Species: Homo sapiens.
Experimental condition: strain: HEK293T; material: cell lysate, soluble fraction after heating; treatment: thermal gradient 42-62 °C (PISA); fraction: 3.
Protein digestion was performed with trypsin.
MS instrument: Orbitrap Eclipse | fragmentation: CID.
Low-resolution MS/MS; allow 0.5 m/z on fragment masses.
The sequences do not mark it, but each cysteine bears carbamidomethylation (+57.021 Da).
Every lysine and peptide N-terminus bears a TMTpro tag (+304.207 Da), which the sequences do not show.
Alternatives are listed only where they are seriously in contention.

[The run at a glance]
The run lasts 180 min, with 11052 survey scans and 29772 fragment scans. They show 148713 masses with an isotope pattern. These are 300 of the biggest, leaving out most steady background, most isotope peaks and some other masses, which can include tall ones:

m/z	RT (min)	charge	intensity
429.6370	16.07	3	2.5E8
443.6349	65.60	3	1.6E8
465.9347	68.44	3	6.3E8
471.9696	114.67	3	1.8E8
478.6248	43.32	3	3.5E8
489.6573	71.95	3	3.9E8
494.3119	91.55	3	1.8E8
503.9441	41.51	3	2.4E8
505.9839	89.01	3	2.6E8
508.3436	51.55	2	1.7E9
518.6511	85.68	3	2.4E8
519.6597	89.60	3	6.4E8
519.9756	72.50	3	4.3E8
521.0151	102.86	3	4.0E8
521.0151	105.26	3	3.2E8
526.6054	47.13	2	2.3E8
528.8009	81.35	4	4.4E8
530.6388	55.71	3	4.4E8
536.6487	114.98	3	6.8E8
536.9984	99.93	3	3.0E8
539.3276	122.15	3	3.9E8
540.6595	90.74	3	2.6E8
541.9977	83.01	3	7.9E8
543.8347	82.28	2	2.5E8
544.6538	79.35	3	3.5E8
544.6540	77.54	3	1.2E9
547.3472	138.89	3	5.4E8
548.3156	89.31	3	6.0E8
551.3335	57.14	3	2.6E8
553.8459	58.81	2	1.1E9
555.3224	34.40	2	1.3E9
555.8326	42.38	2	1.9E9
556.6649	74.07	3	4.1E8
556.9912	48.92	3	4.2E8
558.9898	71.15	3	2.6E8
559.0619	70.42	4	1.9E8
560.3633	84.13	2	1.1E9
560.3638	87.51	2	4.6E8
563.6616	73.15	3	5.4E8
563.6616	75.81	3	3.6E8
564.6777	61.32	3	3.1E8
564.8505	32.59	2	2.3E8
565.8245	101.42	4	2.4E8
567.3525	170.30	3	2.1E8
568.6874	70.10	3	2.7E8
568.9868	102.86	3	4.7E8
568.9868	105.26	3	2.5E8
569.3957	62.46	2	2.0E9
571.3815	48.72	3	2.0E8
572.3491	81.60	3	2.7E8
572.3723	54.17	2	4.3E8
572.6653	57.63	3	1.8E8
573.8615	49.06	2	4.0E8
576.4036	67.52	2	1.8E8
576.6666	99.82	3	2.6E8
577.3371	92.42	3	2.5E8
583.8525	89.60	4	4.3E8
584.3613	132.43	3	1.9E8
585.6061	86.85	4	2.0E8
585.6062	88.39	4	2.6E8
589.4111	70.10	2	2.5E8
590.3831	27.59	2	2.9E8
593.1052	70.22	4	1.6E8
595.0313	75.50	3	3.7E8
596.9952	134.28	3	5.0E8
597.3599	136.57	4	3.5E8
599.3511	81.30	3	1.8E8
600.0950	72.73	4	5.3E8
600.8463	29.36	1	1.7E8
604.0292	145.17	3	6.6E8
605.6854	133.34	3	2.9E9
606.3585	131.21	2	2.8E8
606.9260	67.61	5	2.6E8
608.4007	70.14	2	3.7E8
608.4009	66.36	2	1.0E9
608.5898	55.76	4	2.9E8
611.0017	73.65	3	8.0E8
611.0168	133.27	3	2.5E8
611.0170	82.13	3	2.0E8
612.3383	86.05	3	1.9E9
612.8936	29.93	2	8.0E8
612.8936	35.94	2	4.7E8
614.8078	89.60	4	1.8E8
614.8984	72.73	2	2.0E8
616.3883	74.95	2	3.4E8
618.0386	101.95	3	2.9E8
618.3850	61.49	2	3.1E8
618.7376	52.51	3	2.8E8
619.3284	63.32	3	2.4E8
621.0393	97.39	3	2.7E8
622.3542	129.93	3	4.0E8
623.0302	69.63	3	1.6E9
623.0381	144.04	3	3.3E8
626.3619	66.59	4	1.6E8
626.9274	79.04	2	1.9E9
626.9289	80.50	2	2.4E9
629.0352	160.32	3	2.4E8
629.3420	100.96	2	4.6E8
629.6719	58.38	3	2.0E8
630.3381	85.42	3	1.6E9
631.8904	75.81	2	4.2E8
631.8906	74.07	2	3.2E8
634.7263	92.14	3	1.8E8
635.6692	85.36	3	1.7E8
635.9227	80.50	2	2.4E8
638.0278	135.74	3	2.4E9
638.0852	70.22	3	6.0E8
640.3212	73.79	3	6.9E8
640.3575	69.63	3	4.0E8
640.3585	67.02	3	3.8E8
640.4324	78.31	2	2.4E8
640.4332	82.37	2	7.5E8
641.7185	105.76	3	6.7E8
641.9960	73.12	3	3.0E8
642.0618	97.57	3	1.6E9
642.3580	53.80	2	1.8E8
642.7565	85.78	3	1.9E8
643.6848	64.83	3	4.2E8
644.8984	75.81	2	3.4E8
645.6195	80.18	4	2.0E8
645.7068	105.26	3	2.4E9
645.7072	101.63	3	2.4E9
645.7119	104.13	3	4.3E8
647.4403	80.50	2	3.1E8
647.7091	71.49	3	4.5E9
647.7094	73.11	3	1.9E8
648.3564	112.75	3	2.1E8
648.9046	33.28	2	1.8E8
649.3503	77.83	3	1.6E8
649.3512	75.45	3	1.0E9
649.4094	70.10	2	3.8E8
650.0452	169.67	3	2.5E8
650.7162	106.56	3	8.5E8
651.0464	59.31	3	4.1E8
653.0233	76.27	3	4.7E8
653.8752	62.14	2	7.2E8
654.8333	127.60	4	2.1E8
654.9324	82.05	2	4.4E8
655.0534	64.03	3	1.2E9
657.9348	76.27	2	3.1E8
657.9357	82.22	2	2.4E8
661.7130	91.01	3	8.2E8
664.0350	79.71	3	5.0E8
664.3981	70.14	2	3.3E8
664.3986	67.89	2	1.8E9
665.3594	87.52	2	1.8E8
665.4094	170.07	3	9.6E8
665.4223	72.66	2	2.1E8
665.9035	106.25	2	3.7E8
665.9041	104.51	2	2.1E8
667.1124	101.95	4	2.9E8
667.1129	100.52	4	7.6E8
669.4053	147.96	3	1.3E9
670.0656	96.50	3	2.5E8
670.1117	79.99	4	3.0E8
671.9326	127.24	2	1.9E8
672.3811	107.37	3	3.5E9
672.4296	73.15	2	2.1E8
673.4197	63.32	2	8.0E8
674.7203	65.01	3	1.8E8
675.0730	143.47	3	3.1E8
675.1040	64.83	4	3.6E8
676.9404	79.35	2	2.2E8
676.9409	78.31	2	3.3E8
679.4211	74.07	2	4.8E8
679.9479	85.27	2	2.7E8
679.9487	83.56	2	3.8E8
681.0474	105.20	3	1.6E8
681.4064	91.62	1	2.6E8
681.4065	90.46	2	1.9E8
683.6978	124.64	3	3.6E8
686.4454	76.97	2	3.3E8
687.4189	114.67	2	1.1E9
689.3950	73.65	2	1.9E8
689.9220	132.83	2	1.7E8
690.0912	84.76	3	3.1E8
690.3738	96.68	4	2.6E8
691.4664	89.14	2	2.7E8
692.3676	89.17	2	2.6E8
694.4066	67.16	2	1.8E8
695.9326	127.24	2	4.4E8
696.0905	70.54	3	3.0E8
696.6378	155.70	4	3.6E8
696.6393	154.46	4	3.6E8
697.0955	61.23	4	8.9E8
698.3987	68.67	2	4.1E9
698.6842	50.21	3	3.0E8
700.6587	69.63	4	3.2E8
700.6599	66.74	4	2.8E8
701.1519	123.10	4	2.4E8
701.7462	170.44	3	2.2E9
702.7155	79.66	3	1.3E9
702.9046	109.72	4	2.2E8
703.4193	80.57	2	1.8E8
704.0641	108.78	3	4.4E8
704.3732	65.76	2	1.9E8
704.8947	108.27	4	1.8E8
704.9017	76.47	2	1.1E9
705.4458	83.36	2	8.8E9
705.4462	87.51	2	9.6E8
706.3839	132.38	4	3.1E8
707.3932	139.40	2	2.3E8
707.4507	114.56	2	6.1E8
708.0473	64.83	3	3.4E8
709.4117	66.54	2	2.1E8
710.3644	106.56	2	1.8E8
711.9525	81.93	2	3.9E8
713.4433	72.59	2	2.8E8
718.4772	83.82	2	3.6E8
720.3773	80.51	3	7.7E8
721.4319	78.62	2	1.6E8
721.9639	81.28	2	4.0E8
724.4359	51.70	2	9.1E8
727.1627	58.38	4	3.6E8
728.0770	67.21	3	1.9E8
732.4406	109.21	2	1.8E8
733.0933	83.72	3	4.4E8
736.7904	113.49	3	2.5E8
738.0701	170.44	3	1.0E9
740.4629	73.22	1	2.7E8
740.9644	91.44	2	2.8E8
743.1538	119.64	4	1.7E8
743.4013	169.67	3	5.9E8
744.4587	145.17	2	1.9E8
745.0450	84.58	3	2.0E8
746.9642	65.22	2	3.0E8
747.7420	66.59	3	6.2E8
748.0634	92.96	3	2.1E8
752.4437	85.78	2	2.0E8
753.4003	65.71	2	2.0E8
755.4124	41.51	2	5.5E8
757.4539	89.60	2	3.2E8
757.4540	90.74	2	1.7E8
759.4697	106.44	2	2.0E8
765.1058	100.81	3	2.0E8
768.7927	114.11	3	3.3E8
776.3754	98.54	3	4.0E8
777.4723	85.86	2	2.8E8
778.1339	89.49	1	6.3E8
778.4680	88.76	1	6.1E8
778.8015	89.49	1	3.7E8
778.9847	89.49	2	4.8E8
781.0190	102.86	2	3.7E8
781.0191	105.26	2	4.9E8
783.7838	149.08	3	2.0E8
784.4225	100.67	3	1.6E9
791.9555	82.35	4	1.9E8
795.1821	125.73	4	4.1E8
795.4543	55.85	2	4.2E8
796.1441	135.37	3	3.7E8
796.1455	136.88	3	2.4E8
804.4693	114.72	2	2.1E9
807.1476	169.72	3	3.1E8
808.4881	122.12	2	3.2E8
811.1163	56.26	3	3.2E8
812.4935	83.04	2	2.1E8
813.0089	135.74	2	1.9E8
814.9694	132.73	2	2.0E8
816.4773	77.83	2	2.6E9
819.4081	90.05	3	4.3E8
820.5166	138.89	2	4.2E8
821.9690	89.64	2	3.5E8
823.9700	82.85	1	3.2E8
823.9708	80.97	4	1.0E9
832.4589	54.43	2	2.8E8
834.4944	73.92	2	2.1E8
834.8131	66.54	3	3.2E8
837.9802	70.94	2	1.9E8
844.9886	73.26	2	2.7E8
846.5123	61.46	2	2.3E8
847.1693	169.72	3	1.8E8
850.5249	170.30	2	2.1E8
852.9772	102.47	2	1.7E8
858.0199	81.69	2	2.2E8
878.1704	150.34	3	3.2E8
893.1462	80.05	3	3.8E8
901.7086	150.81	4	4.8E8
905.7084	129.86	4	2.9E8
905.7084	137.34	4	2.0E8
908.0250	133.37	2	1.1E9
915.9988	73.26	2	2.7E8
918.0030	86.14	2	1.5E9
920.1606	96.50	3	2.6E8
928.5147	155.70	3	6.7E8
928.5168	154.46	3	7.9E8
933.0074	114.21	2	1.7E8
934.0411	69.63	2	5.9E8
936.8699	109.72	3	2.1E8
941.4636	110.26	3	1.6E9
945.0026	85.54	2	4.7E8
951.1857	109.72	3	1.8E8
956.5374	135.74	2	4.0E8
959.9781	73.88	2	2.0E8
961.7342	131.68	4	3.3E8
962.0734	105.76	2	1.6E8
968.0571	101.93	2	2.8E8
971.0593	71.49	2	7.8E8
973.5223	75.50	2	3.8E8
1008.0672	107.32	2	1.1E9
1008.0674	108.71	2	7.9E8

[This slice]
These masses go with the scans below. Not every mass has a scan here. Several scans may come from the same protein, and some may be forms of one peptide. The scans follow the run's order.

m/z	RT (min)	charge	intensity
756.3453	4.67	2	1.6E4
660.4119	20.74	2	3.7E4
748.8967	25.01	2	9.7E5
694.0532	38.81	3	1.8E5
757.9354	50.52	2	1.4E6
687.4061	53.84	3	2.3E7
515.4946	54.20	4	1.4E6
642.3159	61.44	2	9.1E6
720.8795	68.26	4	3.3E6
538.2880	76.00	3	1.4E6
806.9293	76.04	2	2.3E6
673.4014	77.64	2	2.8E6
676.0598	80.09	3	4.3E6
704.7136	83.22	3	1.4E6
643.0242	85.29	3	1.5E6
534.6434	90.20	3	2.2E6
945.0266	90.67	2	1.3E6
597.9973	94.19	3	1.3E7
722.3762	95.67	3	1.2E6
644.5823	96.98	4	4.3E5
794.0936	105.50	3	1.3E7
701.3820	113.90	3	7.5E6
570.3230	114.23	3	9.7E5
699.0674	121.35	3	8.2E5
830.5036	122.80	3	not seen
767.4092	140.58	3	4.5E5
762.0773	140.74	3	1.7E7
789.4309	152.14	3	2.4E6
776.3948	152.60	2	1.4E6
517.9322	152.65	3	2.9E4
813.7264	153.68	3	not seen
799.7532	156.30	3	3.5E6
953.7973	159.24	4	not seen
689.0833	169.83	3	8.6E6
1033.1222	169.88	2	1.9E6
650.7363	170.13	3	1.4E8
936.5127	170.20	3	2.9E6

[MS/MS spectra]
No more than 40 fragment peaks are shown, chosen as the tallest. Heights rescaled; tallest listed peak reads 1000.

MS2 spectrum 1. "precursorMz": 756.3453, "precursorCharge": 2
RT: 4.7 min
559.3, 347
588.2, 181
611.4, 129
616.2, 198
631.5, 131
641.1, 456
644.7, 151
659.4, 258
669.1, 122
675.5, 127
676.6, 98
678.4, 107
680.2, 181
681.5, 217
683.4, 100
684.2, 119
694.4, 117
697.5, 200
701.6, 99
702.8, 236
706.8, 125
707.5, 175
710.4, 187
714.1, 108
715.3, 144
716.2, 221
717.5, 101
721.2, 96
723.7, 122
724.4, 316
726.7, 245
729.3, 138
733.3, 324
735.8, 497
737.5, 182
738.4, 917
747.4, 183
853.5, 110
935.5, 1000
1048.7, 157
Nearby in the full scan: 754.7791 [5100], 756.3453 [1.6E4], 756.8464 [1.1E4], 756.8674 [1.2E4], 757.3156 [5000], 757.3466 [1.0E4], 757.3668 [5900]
Likeliest peptide: unknown

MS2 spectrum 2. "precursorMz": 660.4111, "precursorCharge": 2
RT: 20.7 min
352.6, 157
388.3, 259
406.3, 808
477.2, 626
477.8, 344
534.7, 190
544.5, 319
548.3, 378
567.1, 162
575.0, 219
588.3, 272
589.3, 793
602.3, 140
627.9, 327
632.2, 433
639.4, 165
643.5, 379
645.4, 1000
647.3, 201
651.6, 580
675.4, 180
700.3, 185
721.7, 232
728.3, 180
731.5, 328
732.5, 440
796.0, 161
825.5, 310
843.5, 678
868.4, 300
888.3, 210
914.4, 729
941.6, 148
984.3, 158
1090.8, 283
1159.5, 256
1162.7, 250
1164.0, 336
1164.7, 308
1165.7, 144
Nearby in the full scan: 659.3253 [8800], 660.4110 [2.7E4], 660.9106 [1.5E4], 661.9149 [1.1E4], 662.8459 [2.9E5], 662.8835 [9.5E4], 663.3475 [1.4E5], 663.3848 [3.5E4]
Likeliest peptide: TAPTPPK [90%]
Protein: Tyrosine-protein kinase ABL1 (ABL1, P00519)
Identified fragments: 548.3 is y2, 645.4 is y3, 843.5 is y5, 914.4 is y6, 406.3 is b1, 477.2 is b2, 675.4 is b4, 651.6 is p-H2O++

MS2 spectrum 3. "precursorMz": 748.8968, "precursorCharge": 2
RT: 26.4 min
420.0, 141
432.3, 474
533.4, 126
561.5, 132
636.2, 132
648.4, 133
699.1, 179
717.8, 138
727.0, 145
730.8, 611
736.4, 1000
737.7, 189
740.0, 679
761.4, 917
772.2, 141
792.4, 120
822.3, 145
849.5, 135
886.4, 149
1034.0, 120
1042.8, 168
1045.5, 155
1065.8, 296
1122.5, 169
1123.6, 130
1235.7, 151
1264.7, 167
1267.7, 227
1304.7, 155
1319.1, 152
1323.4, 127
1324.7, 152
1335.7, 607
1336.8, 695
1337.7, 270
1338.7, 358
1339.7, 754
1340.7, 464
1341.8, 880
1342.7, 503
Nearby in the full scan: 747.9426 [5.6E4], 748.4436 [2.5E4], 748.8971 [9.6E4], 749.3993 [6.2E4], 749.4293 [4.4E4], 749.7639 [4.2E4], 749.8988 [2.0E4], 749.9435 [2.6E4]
Likeliest peptide: STQDLSEGISR [99%]
Protein: A-kinase anchor protein 5 (AKAP5, P24588)
Identified fragments: 432.3 is y4, 648.4 is y6, 761.4 is y7, 736.4 is b4, 849.5 is b5, 1122.5 is b8, 1235.7 is b9, 1304.7 is b10-H2O, 740.0 is p-H2O++, 1123.6 is b8 13C

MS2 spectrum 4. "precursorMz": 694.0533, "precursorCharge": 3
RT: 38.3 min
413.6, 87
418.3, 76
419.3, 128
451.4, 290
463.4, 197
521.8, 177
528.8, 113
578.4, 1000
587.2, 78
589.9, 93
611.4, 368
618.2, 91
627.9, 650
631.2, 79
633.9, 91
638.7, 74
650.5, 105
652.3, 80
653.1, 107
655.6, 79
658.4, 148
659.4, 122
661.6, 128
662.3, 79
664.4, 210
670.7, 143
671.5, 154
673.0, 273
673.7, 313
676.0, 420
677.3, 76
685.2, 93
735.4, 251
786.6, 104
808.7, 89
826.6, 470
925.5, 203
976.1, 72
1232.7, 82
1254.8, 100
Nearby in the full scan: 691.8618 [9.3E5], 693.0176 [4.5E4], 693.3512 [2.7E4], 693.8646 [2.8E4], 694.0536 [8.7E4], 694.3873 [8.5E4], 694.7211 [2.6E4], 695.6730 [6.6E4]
Likeliest peptide: NPAAQQQLVQSCK [99%]
Protein: Talin-2 (TLN2, Q9Y4G6)
Identified fragments: 451.4 is y1, 611.4 is y2, 826.6 is y4, 925.5 is y5, 463.4 is y5++, 419.3 is b1, 587.2 is b3, 658.4 is b4, 786.6 is b5, 521.8 is b7++, 578.4 is b8++, 1254.8 is b9, 627.9 is b9++, 735.4 is b11++, 638.7 is y8-H2O++

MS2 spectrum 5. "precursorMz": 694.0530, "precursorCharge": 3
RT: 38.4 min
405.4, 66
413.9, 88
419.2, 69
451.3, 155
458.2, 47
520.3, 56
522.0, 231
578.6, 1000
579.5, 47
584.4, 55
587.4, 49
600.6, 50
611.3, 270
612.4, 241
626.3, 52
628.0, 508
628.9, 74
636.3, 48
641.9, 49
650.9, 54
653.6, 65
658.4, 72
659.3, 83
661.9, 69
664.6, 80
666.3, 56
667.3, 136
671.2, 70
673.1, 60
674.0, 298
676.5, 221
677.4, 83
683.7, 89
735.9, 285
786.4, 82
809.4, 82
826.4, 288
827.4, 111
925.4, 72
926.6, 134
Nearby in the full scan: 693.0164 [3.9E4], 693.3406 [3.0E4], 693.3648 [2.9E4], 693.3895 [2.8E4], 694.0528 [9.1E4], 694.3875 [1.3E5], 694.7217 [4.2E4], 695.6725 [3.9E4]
Same precursor as scan 4 and at about the same time. Recurring here: scan 4's b5, b7++, b8++, b9++, y1, y2, y4 and y5.
Likeliest peptide: NPAAQQQLVQSCK [99%]
Protein: Talin-2 (TLN2, Q9Y4G6)
Identified fragments: 451.3 is y1, 611.3 is y2, 826.4 is y4, 413.9 is y4++, 925.4 is y5, 419.2 is b1, 587.4 is b3, 658.4 is b4, 786.4 is b5, 522.0 is b7++, 578.6 is b8++, 628.0 is b9++, 735.9 is b11++, 809.4 is y4-NH3, 827.4 is y4 13C

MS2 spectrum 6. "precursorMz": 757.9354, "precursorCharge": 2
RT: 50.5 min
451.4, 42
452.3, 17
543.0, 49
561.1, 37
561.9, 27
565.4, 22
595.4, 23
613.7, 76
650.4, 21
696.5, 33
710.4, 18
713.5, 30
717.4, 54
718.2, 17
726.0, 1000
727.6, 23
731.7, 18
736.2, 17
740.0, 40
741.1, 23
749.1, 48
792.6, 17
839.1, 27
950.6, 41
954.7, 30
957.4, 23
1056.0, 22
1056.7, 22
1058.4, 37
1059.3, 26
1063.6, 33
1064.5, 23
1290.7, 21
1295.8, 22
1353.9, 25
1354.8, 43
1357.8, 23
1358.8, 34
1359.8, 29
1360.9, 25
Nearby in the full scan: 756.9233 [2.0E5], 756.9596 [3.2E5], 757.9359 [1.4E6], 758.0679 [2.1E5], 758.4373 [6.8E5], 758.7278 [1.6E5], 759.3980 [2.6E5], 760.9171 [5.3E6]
Likeliest peptide: M(ox)IWNAQK [65%]; none of these [35%]
Protein: DNA-directed RNA polymerase II subunit RPB1 (POLR2A, P24928), if the peptide is right
Identified fragments: 451.4 is y1, 650.4 is y3, 950.6 is y5, 1063.6 is y6, 565.4 is b2, 749.1 is p-H2O++

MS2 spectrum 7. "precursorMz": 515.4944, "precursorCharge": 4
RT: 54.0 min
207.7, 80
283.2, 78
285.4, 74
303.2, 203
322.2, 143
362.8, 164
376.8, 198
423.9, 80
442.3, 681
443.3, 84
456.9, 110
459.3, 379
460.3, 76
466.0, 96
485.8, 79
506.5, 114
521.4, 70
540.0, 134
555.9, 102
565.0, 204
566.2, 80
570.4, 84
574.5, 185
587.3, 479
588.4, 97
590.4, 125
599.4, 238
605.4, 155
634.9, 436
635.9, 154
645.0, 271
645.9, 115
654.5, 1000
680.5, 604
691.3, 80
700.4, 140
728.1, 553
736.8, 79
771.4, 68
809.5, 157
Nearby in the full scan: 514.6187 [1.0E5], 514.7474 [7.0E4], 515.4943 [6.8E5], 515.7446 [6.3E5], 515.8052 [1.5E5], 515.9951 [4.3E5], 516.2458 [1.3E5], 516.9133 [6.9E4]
Likeliest peptide: HYFCESCALQHFR [99%]
Protein: E3 ubiquitin-protein ligase RNF113A (RNF113A, O15541)
Identified fragments: 322.2 is y2, 459.3 is y3, 587.3 is y4, 700.4 is y5, 771.4 is y6, 574.5 is y9++, 654.5 is y10++, 728.1 is y11++, 485.8 is y11+++, 809.5 is y12++, 540.0 is y12+++, 442.3 is b1, 605.4 is b2, 303.2 is b2++, 376.8 is b3++, 456.9 is b4++, 521.4 is b5++, 565.0 is b6++, 645.0 is b7++, 680.5 is b8++, 736.8 is b9++, 555.9 is b6-H2O++, 443.3 is b1 13C, 460.3 is y3 13C, 588.4 is y4 13C

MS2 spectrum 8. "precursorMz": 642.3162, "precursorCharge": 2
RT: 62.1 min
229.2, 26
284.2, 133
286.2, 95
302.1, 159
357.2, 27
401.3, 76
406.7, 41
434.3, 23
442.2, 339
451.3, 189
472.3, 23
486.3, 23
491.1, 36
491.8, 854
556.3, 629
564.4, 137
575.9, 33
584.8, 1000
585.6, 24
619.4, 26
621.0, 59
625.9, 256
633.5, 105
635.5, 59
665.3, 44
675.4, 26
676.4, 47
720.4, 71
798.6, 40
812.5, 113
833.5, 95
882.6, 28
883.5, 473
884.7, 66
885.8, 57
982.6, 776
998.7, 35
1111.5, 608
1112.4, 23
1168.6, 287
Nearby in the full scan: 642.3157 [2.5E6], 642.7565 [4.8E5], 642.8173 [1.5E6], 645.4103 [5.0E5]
Likeliest peptide: EACFAVEGP [99%]
Protein: Albumin (ALB, P02769, Bos taurus), a common contaminant
Identified fragments: 302.1 is y3, 401.3 is y4, 472.3 is y5, 619.4 is y6, 434.3 is b1, 665.3 is b3, 812.5 is b4, 883.5 is b5, 982.6 is b6, 1111.5 is b7, 1168.6 is b8, 284.2 is y3-H2O, 633.5 is p-H2O++, 1112.4 is b7 13C

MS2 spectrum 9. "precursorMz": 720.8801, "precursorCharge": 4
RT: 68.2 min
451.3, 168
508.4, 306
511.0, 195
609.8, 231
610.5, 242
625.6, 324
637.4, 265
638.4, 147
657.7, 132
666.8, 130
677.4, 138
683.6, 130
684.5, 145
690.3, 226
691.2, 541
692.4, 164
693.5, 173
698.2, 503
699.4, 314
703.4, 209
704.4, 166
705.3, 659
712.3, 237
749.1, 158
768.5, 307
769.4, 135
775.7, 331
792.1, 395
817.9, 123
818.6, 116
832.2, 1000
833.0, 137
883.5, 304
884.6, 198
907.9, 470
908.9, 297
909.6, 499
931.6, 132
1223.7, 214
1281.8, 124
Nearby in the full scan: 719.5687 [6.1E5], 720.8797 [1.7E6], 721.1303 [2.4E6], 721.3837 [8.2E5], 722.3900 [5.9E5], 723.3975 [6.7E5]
Likeliest peptide: YSKFDENGLPTHDMEGK [99%]
Protein: Cysteine--tRNA ligase, cytoplasmic (CARS1, P49589)
Identified fragments: 451.3 is y1, 508.4 is y2, 637.4 is y3, 768.5 is y4, 883.5 is y5, 511.0 is y6++, 609.8 is y8++, 625.6 is b5++, 690.3 is b6++, 775.7 is b8++, 832.2 is b9++, 705.3 is b13+++, 749.1 is b14+++, 792.1 is b15+++, 666.8 is y9++ or b12+++, 638.4 is y3 13C, 769.4 is y4 13C, 884.6 is y5 13C

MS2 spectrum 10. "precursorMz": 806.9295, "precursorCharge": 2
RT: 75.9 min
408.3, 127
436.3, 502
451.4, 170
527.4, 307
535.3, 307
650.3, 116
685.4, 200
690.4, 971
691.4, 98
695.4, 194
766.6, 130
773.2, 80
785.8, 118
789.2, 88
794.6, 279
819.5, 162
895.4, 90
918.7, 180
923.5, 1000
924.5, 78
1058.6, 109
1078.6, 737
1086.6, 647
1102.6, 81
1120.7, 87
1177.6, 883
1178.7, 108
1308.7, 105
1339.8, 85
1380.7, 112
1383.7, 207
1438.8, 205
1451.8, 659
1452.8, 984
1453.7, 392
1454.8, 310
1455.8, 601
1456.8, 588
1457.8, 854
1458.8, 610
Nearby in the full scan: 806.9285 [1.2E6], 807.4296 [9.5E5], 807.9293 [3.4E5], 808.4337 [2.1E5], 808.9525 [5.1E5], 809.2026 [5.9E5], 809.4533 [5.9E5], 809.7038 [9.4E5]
Likeliest peptide: MVCVEYPGVVR [99%]
Protein: General transcription factor 3C polypeptide 5 (GTF3C5, Q9Y5Q8)
Identified fragments: 527.4 is y5, 690.4 is y6, 819.5 is y7, 918.7 is y8, 1078.6 is y9, 1177.6 is y10, 436.3 is b1, 535.3 is b2, 695.4 is b3, 794.6 is b4, 923.5 is b5, 1086.6 is b6, 1339.8 is b9, 1438.8 is b10, 408.3 is a1, 766.6 is a4, 1058.6 is a6, 691.4 is y6 13C, 924.5 is b5 13C, 1178.7 is y10 13C

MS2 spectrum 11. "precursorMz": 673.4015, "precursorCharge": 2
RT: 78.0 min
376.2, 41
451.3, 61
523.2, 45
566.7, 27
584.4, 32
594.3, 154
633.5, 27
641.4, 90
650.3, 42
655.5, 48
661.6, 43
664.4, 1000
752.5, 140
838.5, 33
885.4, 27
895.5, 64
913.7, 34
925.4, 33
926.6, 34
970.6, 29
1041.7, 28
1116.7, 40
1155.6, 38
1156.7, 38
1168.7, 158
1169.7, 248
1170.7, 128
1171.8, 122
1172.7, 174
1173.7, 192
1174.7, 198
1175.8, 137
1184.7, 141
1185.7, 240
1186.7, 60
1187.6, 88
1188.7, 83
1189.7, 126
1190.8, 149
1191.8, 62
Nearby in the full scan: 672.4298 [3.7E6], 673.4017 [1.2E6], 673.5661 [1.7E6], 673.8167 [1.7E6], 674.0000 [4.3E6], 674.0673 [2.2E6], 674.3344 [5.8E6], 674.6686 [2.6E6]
Likeliest peptide: AFDLSGK [85%]; AVEAYGK [5%]
Protein: TBC1 domain family member 25 (TBC1D25, Q3MII6)
Identified fragments, taking the likeliest candidate: 451.3 is y1, 970.6 is y6, 376.2 is b1, 523.2 is b2, 838.5 is b5, 895.5 is b6, 664.4 is p-H2O++

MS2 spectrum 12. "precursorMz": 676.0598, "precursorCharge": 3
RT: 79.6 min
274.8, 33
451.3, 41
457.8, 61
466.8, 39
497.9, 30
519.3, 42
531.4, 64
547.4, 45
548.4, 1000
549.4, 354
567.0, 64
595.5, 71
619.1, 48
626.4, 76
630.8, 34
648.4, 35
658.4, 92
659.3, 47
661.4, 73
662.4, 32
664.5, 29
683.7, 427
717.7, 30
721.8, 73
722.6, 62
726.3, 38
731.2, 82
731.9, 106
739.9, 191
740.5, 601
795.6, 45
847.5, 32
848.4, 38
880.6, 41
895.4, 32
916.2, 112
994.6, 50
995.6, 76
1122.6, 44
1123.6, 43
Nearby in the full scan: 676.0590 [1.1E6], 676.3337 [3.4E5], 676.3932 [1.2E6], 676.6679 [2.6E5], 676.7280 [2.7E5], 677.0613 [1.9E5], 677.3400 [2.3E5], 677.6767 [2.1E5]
Likeliest peptide: TLSTSSIQNEIPK [99%]
Protein: Protein FAM76A (FAM76A, Q8TAV0)
Identified fragments: 451.3 is y1, 548.4 is y2, 274.8 is y2++, 661.4 is y3, 519.3 is b2, 994.6 is b7, 497.9 is b7++, 1122.6 is b8, 619.1 is b9++, 683.7 is b10++, 739.9 is b11++, 531.4 is y2-NH3, 731.2 is b11-H2O++, 549.4 is y2 13C, 662.4 is y3 13C

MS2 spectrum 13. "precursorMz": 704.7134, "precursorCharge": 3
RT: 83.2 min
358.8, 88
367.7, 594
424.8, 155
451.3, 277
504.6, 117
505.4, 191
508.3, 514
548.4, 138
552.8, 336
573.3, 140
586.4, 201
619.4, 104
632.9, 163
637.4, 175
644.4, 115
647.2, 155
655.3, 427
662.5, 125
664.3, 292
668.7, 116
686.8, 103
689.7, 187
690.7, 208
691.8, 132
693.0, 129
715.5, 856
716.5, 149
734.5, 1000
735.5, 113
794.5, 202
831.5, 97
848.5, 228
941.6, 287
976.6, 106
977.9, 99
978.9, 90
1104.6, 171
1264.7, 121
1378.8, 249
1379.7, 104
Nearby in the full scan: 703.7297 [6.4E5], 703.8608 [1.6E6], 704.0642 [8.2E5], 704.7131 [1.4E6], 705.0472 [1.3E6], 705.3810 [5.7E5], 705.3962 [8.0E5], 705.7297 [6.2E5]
Likeliest peptide: SLPLPEYCNPEGK [99%]
Protein: Probable JmjC domain-containing histone demethylation protein 2C (JMJD1C, Q15652)
Identified fragments: 451.3 is y1, 508.3 is y2, 637.4 is y3, 734.5 is y4, 367.7 is y4++, 848.5 is y5, 424.8 is y5++, 586.4 is y7++, 505.4 is b2, 715.5 is b4, 941.6 is b6, 1104.6 is b7, 552.8 is b7++, 1264.7 is b8, 632.9 is b8++, 1378.8 is b9, 619.4 is y3-H2O, 831.5 is b12++ or y5-NH3, 716.5 is b4 13C, 735.5 is y4 13C, 1379.7 is b9 13C

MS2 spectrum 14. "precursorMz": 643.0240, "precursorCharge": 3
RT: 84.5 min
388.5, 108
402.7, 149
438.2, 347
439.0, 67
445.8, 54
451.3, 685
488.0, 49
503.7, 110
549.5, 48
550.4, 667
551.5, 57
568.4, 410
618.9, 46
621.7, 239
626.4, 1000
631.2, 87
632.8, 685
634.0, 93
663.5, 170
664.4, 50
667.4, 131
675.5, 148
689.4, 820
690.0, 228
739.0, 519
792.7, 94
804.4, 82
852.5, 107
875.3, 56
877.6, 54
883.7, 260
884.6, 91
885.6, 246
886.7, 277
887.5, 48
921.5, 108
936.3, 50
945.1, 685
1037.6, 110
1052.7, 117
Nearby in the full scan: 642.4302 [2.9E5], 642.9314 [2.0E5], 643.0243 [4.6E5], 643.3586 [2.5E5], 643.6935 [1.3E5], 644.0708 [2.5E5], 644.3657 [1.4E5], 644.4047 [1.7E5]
Likeliest peptide: TNFHAMEELVK [99%]
Protein: Teashirt homolog 3 (TSHZ3, Q63HK5)
Identified fragments: 451.3 is y1, 550.4 is y2, 663.5 is y3, 792.7 is y4, 921.5 is y5, 1052.7 is y6, 631.2 is y8++, 667.4 is b3, 804.4 is b4, 402.7 is b4++, 438.2 is b5++, 503.7 is b6++, 568.4 is b7++, 632.8 is b8++, 689.4 is b9++, 739.0 is b10++, 551.5 is y2 13C, 664.4 is y3 13C

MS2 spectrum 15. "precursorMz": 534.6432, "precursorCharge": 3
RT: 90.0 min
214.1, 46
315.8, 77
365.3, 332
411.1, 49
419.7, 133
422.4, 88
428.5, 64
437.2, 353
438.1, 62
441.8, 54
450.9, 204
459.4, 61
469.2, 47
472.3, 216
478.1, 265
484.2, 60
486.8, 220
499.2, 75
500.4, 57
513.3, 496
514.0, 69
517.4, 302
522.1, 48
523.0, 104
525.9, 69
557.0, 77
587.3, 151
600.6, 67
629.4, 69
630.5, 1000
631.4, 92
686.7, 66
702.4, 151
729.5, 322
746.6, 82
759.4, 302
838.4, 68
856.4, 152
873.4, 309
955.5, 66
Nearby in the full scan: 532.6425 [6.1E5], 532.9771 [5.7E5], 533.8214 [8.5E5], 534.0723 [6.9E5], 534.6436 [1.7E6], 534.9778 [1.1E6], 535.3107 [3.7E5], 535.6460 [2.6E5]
Likeliest peptide: LVIVNGDDPLSR [99%]
Protein: DNA-directed RNA polymerase II subunit RPB1 (POLR2A, P24928)
Identified fragments: 472.3 is y4, 587.3 is y5, 702.4 is y6, 759.4 is y7, 873.4 is y8, 437.2 is y8++, 486.8 is y9++, 517.4 is b2, 630.5 is b3, 729.5 is b4, 365.3 is b4++, 422.4 is b5++, 450.9 is b6++, 856.4 is y8-NH3, 955.5 is y9-NH3, 557.0 is b8-H2O++, 631.4 is b3 13C

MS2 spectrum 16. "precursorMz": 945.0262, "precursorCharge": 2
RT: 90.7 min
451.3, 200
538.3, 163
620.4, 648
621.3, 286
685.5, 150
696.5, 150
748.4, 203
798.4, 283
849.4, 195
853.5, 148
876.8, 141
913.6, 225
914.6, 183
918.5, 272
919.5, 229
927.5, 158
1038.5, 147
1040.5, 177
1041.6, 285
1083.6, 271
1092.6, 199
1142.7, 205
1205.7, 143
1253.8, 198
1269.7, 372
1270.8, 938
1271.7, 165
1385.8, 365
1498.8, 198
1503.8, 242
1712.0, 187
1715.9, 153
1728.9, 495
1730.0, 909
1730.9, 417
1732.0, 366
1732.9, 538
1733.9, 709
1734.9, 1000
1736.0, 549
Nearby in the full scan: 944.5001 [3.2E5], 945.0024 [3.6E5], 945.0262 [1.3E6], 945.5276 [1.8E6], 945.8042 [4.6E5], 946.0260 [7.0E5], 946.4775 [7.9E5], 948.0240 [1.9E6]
Likeliest peptide: SLDQTSPCPLVLVR [90%]
Protein: Dynamin-binding protein (DNMBP, Q6XZF7)
Identified fragments: 696.5 is y6, 1040.5 is y9, 1269.7 is y11, 620.4 is b3, 748.4 is b4, 849.4 is b5, 918.5 is b6-H2O, 1385.8 is b10-H2O, 621.3 is b3 13C

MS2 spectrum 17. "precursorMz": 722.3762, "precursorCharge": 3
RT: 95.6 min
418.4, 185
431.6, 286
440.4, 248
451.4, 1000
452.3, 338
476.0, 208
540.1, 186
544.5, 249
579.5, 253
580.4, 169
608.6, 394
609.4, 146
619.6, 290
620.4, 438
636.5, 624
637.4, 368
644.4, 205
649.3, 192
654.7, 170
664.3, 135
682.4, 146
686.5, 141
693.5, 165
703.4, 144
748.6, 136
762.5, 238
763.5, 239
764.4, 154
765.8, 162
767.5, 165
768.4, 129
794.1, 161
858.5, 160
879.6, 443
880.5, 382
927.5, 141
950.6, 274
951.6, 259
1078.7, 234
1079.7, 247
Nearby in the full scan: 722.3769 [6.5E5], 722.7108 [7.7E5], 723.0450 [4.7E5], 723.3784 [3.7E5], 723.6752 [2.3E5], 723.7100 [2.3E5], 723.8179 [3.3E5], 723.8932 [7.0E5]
Likeliest peptide: LFQSVAQCCMGQK [99%]
Protein: CCR4-NOT transcription complex subunit 1 (CNOT1, A5YKK6)
Identified fragments: 451.4 is y1, 579.5 is y2, 636.5 is y3, 767.5 is y4, 927.5 is y5, 544.5 is y6++, 608.6 is y7++, 418.4 is b1, 879.6 is b5, 950.6 is b6, 476.0 is b6++, 1078.7 is b7, 540.1 is b7++, 765.8 is b10++, 794.1 is b11++, 762.5 is b4-H2O, 763.5 is b4-NH3, 693.5 is b3 or y9++, 452.3 is y1 13C, 764.4 is b4-NH3 13C

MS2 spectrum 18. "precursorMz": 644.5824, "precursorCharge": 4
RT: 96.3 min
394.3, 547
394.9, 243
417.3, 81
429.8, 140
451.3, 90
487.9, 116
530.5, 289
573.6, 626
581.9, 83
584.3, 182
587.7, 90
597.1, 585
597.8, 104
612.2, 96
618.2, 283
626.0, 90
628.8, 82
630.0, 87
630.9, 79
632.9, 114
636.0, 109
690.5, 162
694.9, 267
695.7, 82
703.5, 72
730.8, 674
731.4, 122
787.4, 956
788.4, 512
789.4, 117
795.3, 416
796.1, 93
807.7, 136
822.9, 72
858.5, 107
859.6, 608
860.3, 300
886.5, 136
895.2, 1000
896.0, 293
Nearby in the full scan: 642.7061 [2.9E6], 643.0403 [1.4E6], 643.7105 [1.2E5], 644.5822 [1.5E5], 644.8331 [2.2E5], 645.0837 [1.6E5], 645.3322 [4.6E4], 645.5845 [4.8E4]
Likeliest peptide: IRESIQEDLAEEAPCLQGGR [90%]
Protein: Phosphatidylinositol 3,4,5-trisphosphate 5-phosphatase 2 (INPPL1, O15357)
Identified fragments: 417.3 is y4, 530.5 is y5, 690.5 is y6, 787.4 is y7, 394.3 is y7++, 858.5 is y8, 703.5 is b3, 694.9 is b9++, 730.8 is b10++, 795.3 is b11++, 859.6 is b12++, 895.2 is b13++, 788.4 is y7 13C

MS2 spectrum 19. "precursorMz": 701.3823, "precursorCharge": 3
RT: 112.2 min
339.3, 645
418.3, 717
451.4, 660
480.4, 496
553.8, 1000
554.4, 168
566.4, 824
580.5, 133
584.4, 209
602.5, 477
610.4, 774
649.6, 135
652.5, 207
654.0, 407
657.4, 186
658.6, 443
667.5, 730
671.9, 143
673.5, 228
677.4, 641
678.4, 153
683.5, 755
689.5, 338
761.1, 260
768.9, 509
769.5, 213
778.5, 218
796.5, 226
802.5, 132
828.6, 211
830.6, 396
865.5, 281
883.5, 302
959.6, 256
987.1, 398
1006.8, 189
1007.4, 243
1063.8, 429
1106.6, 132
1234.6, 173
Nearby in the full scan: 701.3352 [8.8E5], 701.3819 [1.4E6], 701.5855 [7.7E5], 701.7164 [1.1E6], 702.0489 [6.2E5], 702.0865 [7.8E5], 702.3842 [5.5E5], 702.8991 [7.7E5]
Likeliest peptide: IPPSEMFLSETDK [99%]
Protein: Cysteine--tRNA ligase, cytoplasmic (CARS1, P49589)
Identified fragments: 451.4 is y1, 566.4 is y2, 667.5 is y3, 796.5 is y4, 883.5 is y5, 418.3 is b1, 828.6 is b5, 959.6 is b6, 480.4 is b6++, 1106.6 is b7, 553.8 is b7++, 610.4 is b8++, 654.0 is b9++, 768.9 is b11++, 778.5 is y4-H2O, 865.5 is y5-H2O, 584.4 is a3

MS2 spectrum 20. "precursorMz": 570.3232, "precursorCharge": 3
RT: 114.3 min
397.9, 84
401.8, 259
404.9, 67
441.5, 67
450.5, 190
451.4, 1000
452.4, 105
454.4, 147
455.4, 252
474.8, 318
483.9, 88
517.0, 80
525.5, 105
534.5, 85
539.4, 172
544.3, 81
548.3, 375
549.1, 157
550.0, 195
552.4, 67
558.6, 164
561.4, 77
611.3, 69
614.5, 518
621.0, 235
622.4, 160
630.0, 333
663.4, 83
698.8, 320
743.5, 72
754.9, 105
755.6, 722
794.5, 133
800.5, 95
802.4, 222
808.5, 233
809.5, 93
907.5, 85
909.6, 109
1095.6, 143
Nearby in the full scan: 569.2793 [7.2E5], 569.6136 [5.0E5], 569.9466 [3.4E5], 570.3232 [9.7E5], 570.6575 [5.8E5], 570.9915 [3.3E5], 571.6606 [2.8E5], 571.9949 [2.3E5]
Likeliest peptide: FGIWTGEYK [99%]
Protein: Zinc finger CCHC domain-containing protein 3 (ZCCHC3, Q9NUD5)
Identified fragments: 451.4 is y1, 614.5 is y2, 743.5 is y3, 800.5 is y4, 544.3 is y6++, 622.4 is b3, 808.5 is b4, 404.9 is b4++, 909.6 is b5, 455.4 is b5++, 483.9 is b6++, 1095.6 is b7, 548.3 is b7++, 474.8 is b6-H2O++, 539.4 is b7-H2O++, 809.5 is b4 13C

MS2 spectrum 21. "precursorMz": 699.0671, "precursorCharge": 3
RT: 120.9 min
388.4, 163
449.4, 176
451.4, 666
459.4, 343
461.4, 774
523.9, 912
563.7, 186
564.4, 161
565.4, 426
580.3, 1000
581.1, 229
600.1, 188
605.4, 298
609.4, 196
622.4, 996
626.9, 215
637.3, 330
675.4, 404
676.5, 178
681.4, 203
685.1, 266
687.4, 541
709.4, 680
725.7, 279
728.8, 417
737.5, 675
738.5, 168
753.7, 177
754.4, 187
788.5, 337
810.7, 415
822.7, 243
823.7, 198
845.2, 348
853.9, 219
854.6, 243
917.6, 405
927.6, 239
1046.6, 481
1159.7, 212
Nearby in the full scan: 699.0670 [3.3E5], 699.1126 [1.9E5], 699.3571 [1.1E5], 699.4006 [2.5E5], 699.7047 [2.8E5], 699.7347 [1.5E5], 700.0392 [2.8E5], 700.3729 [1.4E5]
Likeliest peptide: LEQLEELNLSGNK [99%]
Protein: PH domain leucine-rich repeat-containing protein phosphatase 2 (PHLPP2, Q6ZVD8)
Identified fragments: 451.4 is y1, 565.4 is y2, 622.4 is y3, 709.4 is y4, 675.4 is b3, 788.5 is b4, 917.6 is b5, 1046.6 is b6, 523.9 is b6++, 1159.7 is b7, 580.3 is b7++, 637.3 is b8++, 737.5 is b10++, 605.4 is y3-NH3, 685.1 is b9-H2O++, 822.7 is y5 or b12++, 676.5 is b3 13C

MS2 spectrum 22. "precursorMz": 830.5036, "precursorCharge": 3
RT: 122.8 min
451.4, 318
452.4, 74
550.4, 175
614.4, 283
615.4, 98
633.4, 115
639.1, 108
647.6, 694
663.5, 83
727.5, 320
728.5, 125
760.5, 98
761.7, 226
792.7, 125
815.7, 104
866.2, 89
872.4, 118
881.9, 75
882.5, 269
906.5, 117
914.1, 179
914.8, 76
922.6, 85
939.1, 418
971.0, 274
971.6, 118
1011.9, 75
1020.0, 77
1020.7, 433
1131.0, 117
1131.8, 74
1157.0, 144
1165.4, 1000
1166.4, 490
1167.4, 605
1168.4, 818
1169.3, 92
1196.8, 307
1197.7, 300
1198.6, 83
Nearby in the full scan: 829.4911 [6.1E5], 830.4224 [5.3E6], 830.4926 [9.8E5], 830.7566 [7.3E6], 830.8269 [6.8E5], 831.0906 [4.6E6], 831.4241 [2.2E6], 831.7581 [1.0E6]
Likeliest peptide: NVELTKPMQILYK [99%]
Protein: CCR4-NOT transcription complex subunit 1 (CNOT1, A5YKK6)
Identified fragments: 451.4 is y1, 614.4 is y2, 727.5 is y3, 550.4 is y6++, 1196.8 is y7, 922.6 is y10++, 760.5 is b4, 647.6 is b6++, 761.7 is b8++, 881.9 is b10++, 1020.0 is b12++, 452.4 is y1 13C, 615.4 is y2 13C, 728.5 is y3 13C

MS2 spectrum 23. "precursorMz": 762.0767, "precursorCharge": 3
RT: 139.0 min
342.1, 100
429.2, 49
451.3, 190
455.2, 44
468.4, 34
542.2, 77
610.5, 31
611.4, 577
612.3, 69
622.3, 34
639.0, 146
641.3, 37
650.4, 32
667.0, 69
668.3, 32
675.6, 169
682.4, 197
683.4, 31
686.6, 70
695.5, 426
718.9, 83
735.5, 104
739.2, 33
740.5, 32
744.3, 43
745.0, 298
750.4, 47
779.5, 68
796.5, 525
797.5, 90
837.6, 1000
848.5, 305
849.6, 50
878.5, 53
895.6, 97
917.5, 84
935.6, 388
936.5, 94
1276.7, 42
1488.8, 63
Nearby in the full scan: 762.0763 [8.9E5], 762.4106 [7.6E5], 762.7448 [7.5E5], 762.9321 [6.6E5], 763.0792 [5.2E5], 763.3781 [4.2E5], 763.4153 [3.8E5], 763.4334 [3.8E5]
Likeliest peptide: GMELLSPEDLVNACK [99%]
Protein: Vacuolar protein-sorting-associated protein 36 (VPS36, Q86VN1)
Identified fragments: 451.3 is y1, 611.4 is y2, 682.4 is y3, 342.1 is y3++, 796.5 is y4, 895.6 is y5, 675.6 is y9++, 718.9 is y10++, 622.3 is b3, 735.5 is b4, 848.5 is b5, 935.6 is b6, 468.4 is b6++, 1276.7 is b9, 639.0 is b9++, 695.5 is b10++, 1488.8 is b11, 745.0 is b11++, 837.6 is b13++, 779.5 is y4-NH3, 878.5 is y5-NH3, 686.6 is b10-H2O++, 917.5 is b14++ or b6-H2O, 612.3 is y2 13C, 683.4 is y3 13C, 797.5 is y4 13C, 849.6 is b5 13C, 936.5 is b6 13C

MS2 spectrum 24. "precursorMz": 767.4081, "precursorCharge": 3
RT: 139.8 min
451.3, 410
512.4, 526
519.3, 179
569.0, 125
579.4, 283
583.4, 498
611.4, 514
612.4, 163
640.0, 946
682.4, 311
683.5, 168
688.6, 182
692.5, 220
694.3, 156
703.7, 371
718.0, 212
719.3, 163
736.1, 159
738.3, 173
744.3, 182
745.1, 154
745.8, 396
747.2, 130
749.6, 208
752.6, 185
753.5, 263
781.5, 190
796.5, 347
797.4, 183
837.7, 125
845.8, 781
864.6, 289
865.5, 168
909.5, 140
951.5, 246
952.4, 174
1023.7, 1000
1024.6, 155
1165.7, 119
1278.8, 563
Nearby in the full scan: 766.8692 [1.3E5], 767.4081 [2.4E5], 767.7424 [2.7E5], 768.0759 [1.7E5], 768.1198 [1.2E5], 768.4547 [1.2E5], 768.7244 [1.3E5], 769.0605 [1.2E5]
Relative to scan 23, this peptide measures about 15.99 Da heavier. The peaks in common include that scan's y1, y2, y3, y4 and y10++. Moved by the same mass, divided by the ion's charge: that scan's b5 to 864.6, b6 to 951.5, b10++ to 703.7, b13++ to 845.8.
Likeliest peptide: GM(ox)ELLSPEDLVNACK [90%]
Protein: Vacuolar protein-sorting-associated protein 36 (VPS36, Q86VN1)
Identified fragments: 451.3 is y1, 611.4 is y2, 682.4 is y3, 796.5 is y4, 719.3 is y10++, 864.6 is b5, 951.5 is b6, 703.7 is b10++, 845.8 is b13++, 694.3 is b10-H2O++, 612.4 is y2 13C, 683.5 is y3 13C, 797.4 is y4 13C, 865.5 is b5 13C, 952.4 is b6 13C

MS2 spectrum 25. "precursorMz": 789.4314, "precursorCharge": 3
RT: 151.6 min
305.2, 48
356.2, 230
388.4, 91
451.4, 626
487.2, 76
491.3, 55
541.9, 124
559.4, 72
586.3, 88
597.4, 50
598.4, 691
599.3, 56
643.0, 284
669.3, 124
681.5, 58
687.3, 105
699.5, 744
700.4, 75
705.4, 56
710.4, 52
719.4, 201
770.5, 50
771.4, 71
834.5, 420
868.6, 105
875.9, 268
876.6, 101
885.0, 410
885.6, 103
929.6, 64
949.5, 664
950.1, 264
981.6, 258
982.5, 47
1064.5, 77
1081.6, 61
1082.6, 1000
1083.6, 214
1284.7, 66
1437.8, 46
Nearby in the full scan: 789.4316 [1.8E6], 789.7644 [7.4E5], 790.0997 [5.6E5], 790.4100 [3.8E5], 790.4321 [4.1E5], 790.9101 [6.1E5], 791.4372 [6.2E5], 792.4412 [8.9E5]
Likeliest peptide: LASEYLTPEEMVTFK [99%]
Protein: U4/U6.U5 tri-snRNP-associated protein 1 (SART1, O43290)
Identified fragments: 451.4 is y1, 598.4 is y2, 699.5 is y3, 929.6 is y5, 1284.7 is y8, 643.0 is y8++, 705.4 is b4, 868.6 is b5, 981.6 is b6, 491.3 is b6++, 1082.6 is b7, 541.9 is b7++, 1437.8 is b10, 719.4 is b10++, 834.5 is b12++, 885.0 is b13++, 681.5 is y3-H2O, 559.4 is b3-NH3, 1064.5 is b7-H2O, 710.4 is b10-H2O++, 875.9 is b13-H2O++, 949.5 is b14-H2O++, 599.3 is y2 13C, 700.4 is y3 13C, 982.5 is b6 13C, 1083.6 is b7 13C

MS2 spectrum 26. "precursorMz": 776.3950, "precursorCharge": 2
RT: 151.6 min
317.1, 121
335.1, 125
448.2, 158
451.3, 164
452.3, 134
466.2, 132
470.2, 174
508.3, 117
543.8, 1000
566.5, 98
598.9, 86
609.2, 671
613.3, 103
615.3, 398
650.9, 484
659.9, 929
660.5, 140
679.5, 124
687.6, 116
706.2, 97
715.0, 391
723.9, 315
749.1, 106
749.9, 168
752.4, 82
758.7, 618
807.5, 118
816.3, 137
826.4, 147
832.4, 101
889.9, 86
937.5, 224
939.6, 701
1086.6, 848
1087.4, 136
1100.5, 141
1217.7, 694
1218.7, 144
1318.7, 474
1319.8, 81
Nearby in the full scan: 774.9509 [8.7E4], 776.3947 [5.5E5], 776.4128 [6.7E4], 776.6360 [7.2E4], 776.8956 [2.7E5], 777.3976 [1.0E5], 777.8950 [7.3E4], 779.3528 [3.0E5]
Likeliest peptide: FYPNLFMTQS [99%]
Protein: Vacuolar protein-sorting-associated protein 36 (VPS36, Q86VN1)
Identified fragments: 335.1 is y3, 466.2 is y4, 613.3 is y5, 937.5 is y8, 1100.5 is y9, 452.3 is b1, 615.3 is b2, 826.4 is b4, 939.6 is b5, 1086.6 is b6, 1217.7 is b7, 1318.7 is b8, 317.1 is y3-H2O, 448.2 is y4-H2O, 1087.4 is b6 13C, 1218.7 is b7 13C, 1319.8 is b8 13C

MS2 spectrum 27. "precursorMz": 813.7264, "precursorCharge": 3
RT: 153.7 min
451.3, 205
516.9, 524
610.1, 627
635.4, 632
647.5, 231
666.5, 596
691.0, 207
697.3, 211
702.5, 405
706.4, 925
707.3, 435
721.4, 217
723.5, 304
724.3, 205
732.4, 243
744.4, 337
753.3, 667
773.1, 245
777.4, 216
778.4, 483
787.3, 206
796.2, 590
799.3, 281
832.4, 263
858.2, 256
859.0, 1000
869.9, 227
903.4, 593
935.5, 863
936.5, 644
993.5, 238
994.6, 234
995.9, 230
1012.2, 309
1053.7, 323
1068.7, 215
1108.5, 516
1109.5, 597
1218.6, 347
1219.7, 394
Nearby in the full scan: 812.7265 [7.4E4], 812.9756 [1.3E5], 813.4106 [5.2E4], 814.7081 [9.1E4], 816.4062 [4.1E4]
Likeliest peptide: TLGEDDPWLDDTAAW(diox)IER [35%]; none of these [65%]
Protein: U4/U6.U5 tri-snRNP-associated protein 1 (SART1, O43290), if the peptide is right
Identified fragments: 635.4 is y4, 706.4 is y5, 777.4 is y6, 993.5 is y8, 1108.5 is y9, 753.3 is y12++, 935.5 is b6, 1218.6 is b8, 666.5 is b9++, 903.4 is b14++, 1012.2 is b15++, 1068.7 is b16++, 707.3 is y5 13C, 936.5 is b6 13C

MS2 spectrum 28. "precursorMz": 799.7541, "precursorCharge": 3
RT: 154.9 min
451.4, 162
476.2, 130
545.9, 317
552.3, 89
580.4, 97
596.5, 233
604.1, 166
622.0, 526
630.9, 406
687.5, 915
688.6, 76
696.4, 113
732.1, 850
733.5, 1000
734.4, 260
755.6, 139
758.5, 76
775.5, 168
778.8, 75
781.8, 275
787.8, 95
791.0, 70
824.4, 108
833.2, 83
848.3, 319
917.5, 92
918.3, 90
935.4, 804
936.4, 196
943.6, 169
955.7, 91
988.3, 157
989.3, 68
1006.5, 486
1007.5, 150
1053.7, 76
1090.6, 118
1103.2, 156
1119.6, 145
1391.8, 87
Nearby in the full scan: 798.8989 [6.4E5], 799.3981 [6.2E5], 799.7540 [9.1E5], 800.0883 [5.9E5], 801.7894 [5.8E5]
Likeliest peptide: SEIVPLFTSLASDEQDSVR [99%]
Protein: Serine/threonine-protein phosphatase 2A 65 kDa regulatory subunit A beta isoform (PPP2R1B, P30154)
Identified fragments: 476.2 is y4, 848.3 is y7, 935.4 is y8, 1006.5 is y9, 1119.6 is y10, 733.5 is b4, 943.6 is b6, 1090.6 is b7, 545.9 is b7++, 596.5 is b8++, 1391.8 is b10, 696.4 is b10++, 732.1 is b11++, 630.9 is b9-H2O++, 687.5 is b10-H2O++, 1053.7 is b17-H2O++, 1103.2 is b18-H2O++, 604.1 is y11++ or y5, 775.5 is b12++ or y14-H2O++, 833.2 is b13++ or y15++, 734.4 is b4 13C, 936.4 is y8 13C, 1007.5 is y9 13C

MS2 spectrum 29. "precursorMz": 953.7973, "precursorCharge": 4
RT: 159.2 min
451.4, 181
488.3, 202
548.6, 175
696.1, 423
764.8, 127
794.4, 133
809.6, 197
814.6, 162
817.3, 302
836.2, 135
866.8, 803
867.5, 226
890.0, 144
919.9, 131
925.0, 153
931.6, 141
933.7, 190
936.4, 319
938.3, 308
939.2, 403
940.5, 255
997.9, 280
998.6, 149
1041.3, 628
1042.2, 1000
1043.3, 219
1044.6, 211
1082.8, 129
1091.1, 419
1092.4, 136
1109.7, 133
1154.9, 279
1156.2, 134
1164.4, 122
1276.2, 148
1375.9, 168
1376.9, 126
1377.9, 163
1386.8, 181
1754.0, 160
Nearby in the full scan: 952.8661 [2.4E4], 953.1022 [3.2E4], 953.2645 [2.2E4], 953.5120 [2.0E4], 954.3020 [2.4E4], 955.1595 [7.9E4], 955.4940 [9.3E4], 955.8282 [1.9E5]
Likeliest peptide: LPM(ox)LYPEVIQQVSAPVVTSTTQEKPK [90%]
Protein: Dual E2 ubiquitin-conjugating enzyme/E3 ubiquitin-protein ligase BIRC6 (BIRC6, Q9NR09)
Identified fragments: 451.4 is y1, 548.6 is y2, 1109.7 is y4, 814.6 is y9++, 997.9 is y13++, 1041.3 is y14++, 1091.1 is y15++, 1154.9 is y16++, 938.3 is b5, 817.3 is b11++, 866.8 is b12++, 936.4 is b14-H2O++

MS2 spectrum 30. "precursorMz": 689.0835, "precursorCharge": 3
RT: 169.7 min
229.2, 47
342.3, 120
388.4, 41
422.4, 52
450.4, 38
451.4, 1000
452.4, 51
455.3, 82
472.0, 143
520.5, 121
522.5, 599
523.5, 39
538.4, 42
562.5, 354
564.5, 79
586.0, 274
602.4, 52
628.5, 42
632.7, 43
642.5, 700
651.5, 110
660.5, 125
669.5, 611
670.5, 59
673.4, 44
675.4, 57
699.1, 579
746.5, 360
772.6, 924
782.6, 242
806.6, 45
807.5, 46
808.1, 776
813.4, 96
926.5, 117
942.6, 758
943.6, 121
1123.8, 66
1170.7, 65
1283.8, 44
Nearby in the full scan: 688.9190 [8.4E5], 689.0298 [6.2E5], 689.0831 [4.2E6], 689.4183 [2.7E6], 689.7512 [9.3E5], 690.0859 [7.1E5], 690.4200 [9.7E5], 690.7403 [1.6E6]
Likeliest peptide: EAGLAPVPMIIFAK [99%]
Protein: Uroporphyrinogen decarboxylase (UROD, P06132)
Identified fragments: 451.4 is y1, 522.5 is y2, 669.5 is y3, 782.6 is y4, 1123.8 is y7, 562.5 is y7++, 660.5 is y9++, 675.4 is b4, 746.5 is b5, 422.4 is b6++, 942.6 is b7, 472.0 is b7++, 520.5 is b8++, 1170.7 is b9, 586.0 is b9++, 1283.8 is b10, 642.5 is b10++, 699.1 is b11++, 772.6 is b12++, 808.1 is b13++, 651.5 is y3-H2O, 452.4 is y1 13C, 523.5 is y2 13C, 670.5 is y3 13C, 943.6 is b7 13C

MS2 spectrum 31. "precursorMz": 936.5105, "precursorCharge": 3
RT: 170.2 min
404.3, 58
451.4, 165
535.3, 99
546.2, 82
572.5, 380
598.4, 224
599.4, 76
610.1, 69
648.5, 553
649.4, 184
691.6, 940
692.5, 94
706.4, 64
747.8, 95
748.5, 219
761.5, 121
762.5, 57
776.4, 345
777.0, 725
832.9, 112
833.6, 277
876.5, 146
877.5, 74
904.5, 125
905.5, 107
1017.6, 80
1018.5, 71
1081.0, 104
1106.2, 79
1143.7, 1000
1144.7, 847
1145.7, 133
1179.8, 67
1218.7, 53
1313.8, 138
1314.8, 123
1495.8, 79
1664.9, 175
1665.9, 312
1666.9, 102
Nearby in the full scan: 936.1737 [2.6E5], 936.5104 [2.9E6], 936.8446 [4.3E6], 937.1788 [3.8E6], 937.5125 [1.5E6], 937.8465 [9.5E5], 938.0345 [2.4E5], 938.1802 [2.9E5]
Likeliest peptide: VMLPGQCQYLGLPVADYFK [99%]
Protein: ERI1 exoribonuclease 3 (ERI3, O43414)
Identified fragments: 451.4 is y1, 598.4 is y2, 761.5 is y3, 876.5 is y4, 1143.7 is y7, 572.5 is y7++, 1313.8 is y9, 1081.0 is y16++, 404.3 is b1, 535.3 is b2, 648.5 is b3, 1218.7 is b8, 610.1 is b8++, 691.6 is b9++, 747.8 is b10++, 776.4 is b11++, 1664.9 is b12, 832.9 is b12++, 599.4 is y2 13C, 649.4 is b3 13C, 762.5 is y3 13C, 877.5 is y4 13C, 1144.7 is y7 13C, 1314.8 is y9 13C

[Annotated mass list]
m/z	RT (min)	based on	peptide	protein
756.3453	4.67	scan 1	unassigned	-
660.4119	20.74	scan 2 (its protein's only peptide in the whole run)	TAPTPPK	ABL1 (rests on one peptide)
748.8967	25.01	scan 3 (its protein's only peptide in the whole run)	STQDLSEGISR	AKAP5 (rests on one peptide)
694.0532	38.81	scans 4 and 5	NPAAQQQLVQSCK	TLN2
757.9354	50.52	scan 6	M(ox)IWNAQK (uncertain)	POLR2A, if the peptide is right
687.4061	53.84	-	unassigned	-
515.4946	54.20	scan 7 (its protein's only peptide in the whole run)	HYFCESCALQHFR	RNF113A (rests on one peptide)
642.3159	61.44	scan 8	EACFAVEGP	ALB of Bos taurus, a contaminant
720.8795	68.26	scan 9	YSKFDENGLPTHDMEGK	CARS1
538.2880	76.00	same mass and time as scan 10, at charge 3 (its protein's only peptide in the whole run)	MVCVEYPGVVR	GTF3C5 (rests on one peptide)
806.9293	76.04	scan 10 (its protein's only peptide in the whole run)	MVCVEYPGVVR	GTF3C5 (rests on one peptide)
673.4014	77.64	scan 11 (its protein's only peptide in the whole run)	AFDLSGK	TBC1D25 (rests on one peptide)
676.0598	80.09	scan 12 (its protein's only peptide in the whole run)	TLSTSSIQNEIPK	FAM76A (rests on one peptide)
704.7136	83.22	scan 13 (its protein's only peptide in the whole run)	SLPLPEYCNPEGK	JMJD1C (rests on one peptide)
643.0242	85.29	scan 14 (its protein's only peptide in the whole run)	TNFHAMEELVK	TSHZ3 (rests on one peptide)
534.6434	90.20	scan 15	LVIVNGDDPLSR	POLR2A
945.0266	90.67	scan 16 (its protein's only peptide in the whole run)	SLDQTSPCPLVLVR	DNMBP (rests on one peptide)
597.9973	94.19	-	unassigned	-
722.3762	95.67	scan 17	LFQSVAQCCMGQK	CNOT1
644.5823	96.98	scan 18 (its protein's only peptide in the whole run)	IRESIQEDLAEEAPCLQGGR	INPPL1 (rests on one peptide)
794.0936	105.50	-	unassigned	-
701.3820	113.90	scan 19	IPPSEMFLSETDK	CARS1
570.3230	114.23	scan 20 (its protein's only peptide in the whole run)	FGIWTGEYK	ZCCHC3 (rests on one peptide)
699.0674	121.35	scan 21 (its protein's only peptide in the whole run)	LEQLEELNLSGNK	PHLPP2 (rests on one peptide)
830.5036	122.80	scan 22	NVELTKPMQILYK	CNOT1
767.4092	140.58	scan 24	GM(ox)ELLSPEDLVNACK	VPS36
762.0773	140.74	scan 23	GMELLSPEDLVNACK	VPS36
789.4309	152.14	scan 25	LASEYLTPEEMVTFK	SART1
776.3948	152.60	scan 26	FYPNLFMTQS	VPS36
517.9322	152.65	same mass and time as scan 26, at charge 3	FYPNLFMTQS	VPS36
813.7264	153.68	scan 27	TLGEDDPWLDDTAAW(diox)IER (only a guess)	SART1, if the peptide is right
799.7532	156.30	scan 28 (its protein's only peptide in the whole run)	SEIVPLFTSLASDEQDSVR	PPP2R1B (rests on one peptide)
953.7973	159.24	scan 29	LPM(ox)LYPEVIQQVSAPVVTSTTQEKPK	BIRC6
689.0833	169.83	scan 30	EAGLAPVPMIIFAK	UROD
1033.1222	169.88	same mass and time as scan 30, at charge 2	EAGLAPVPMIIFAK	UROD
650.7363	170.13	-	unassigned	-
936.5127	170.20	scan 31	VMLPGQCQYLGLPVADYFK	ERI3

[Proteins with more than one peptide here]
- Scans 9 and 19: 2 peptides of Cysteine--tRNA ligase, cytoplasmic (CARS1, P49589). These scans cover residues 685-714 of its 748 residues.
- Scans 17 and 22: 2 peptides of CCR4-NOT transcription complex subunit 1 (CNOT1, A5YKK6). These scans cover residues 2081-2093 and 2352-2364 of its 2376 residues.
- Scans 23, 24 and 26: 2 peptides of Vacuolar protein-sorting-associated protein 36 (VPS36, Q86VN1). These scans cover residues 278-292 and 377-386 of its 386 residues.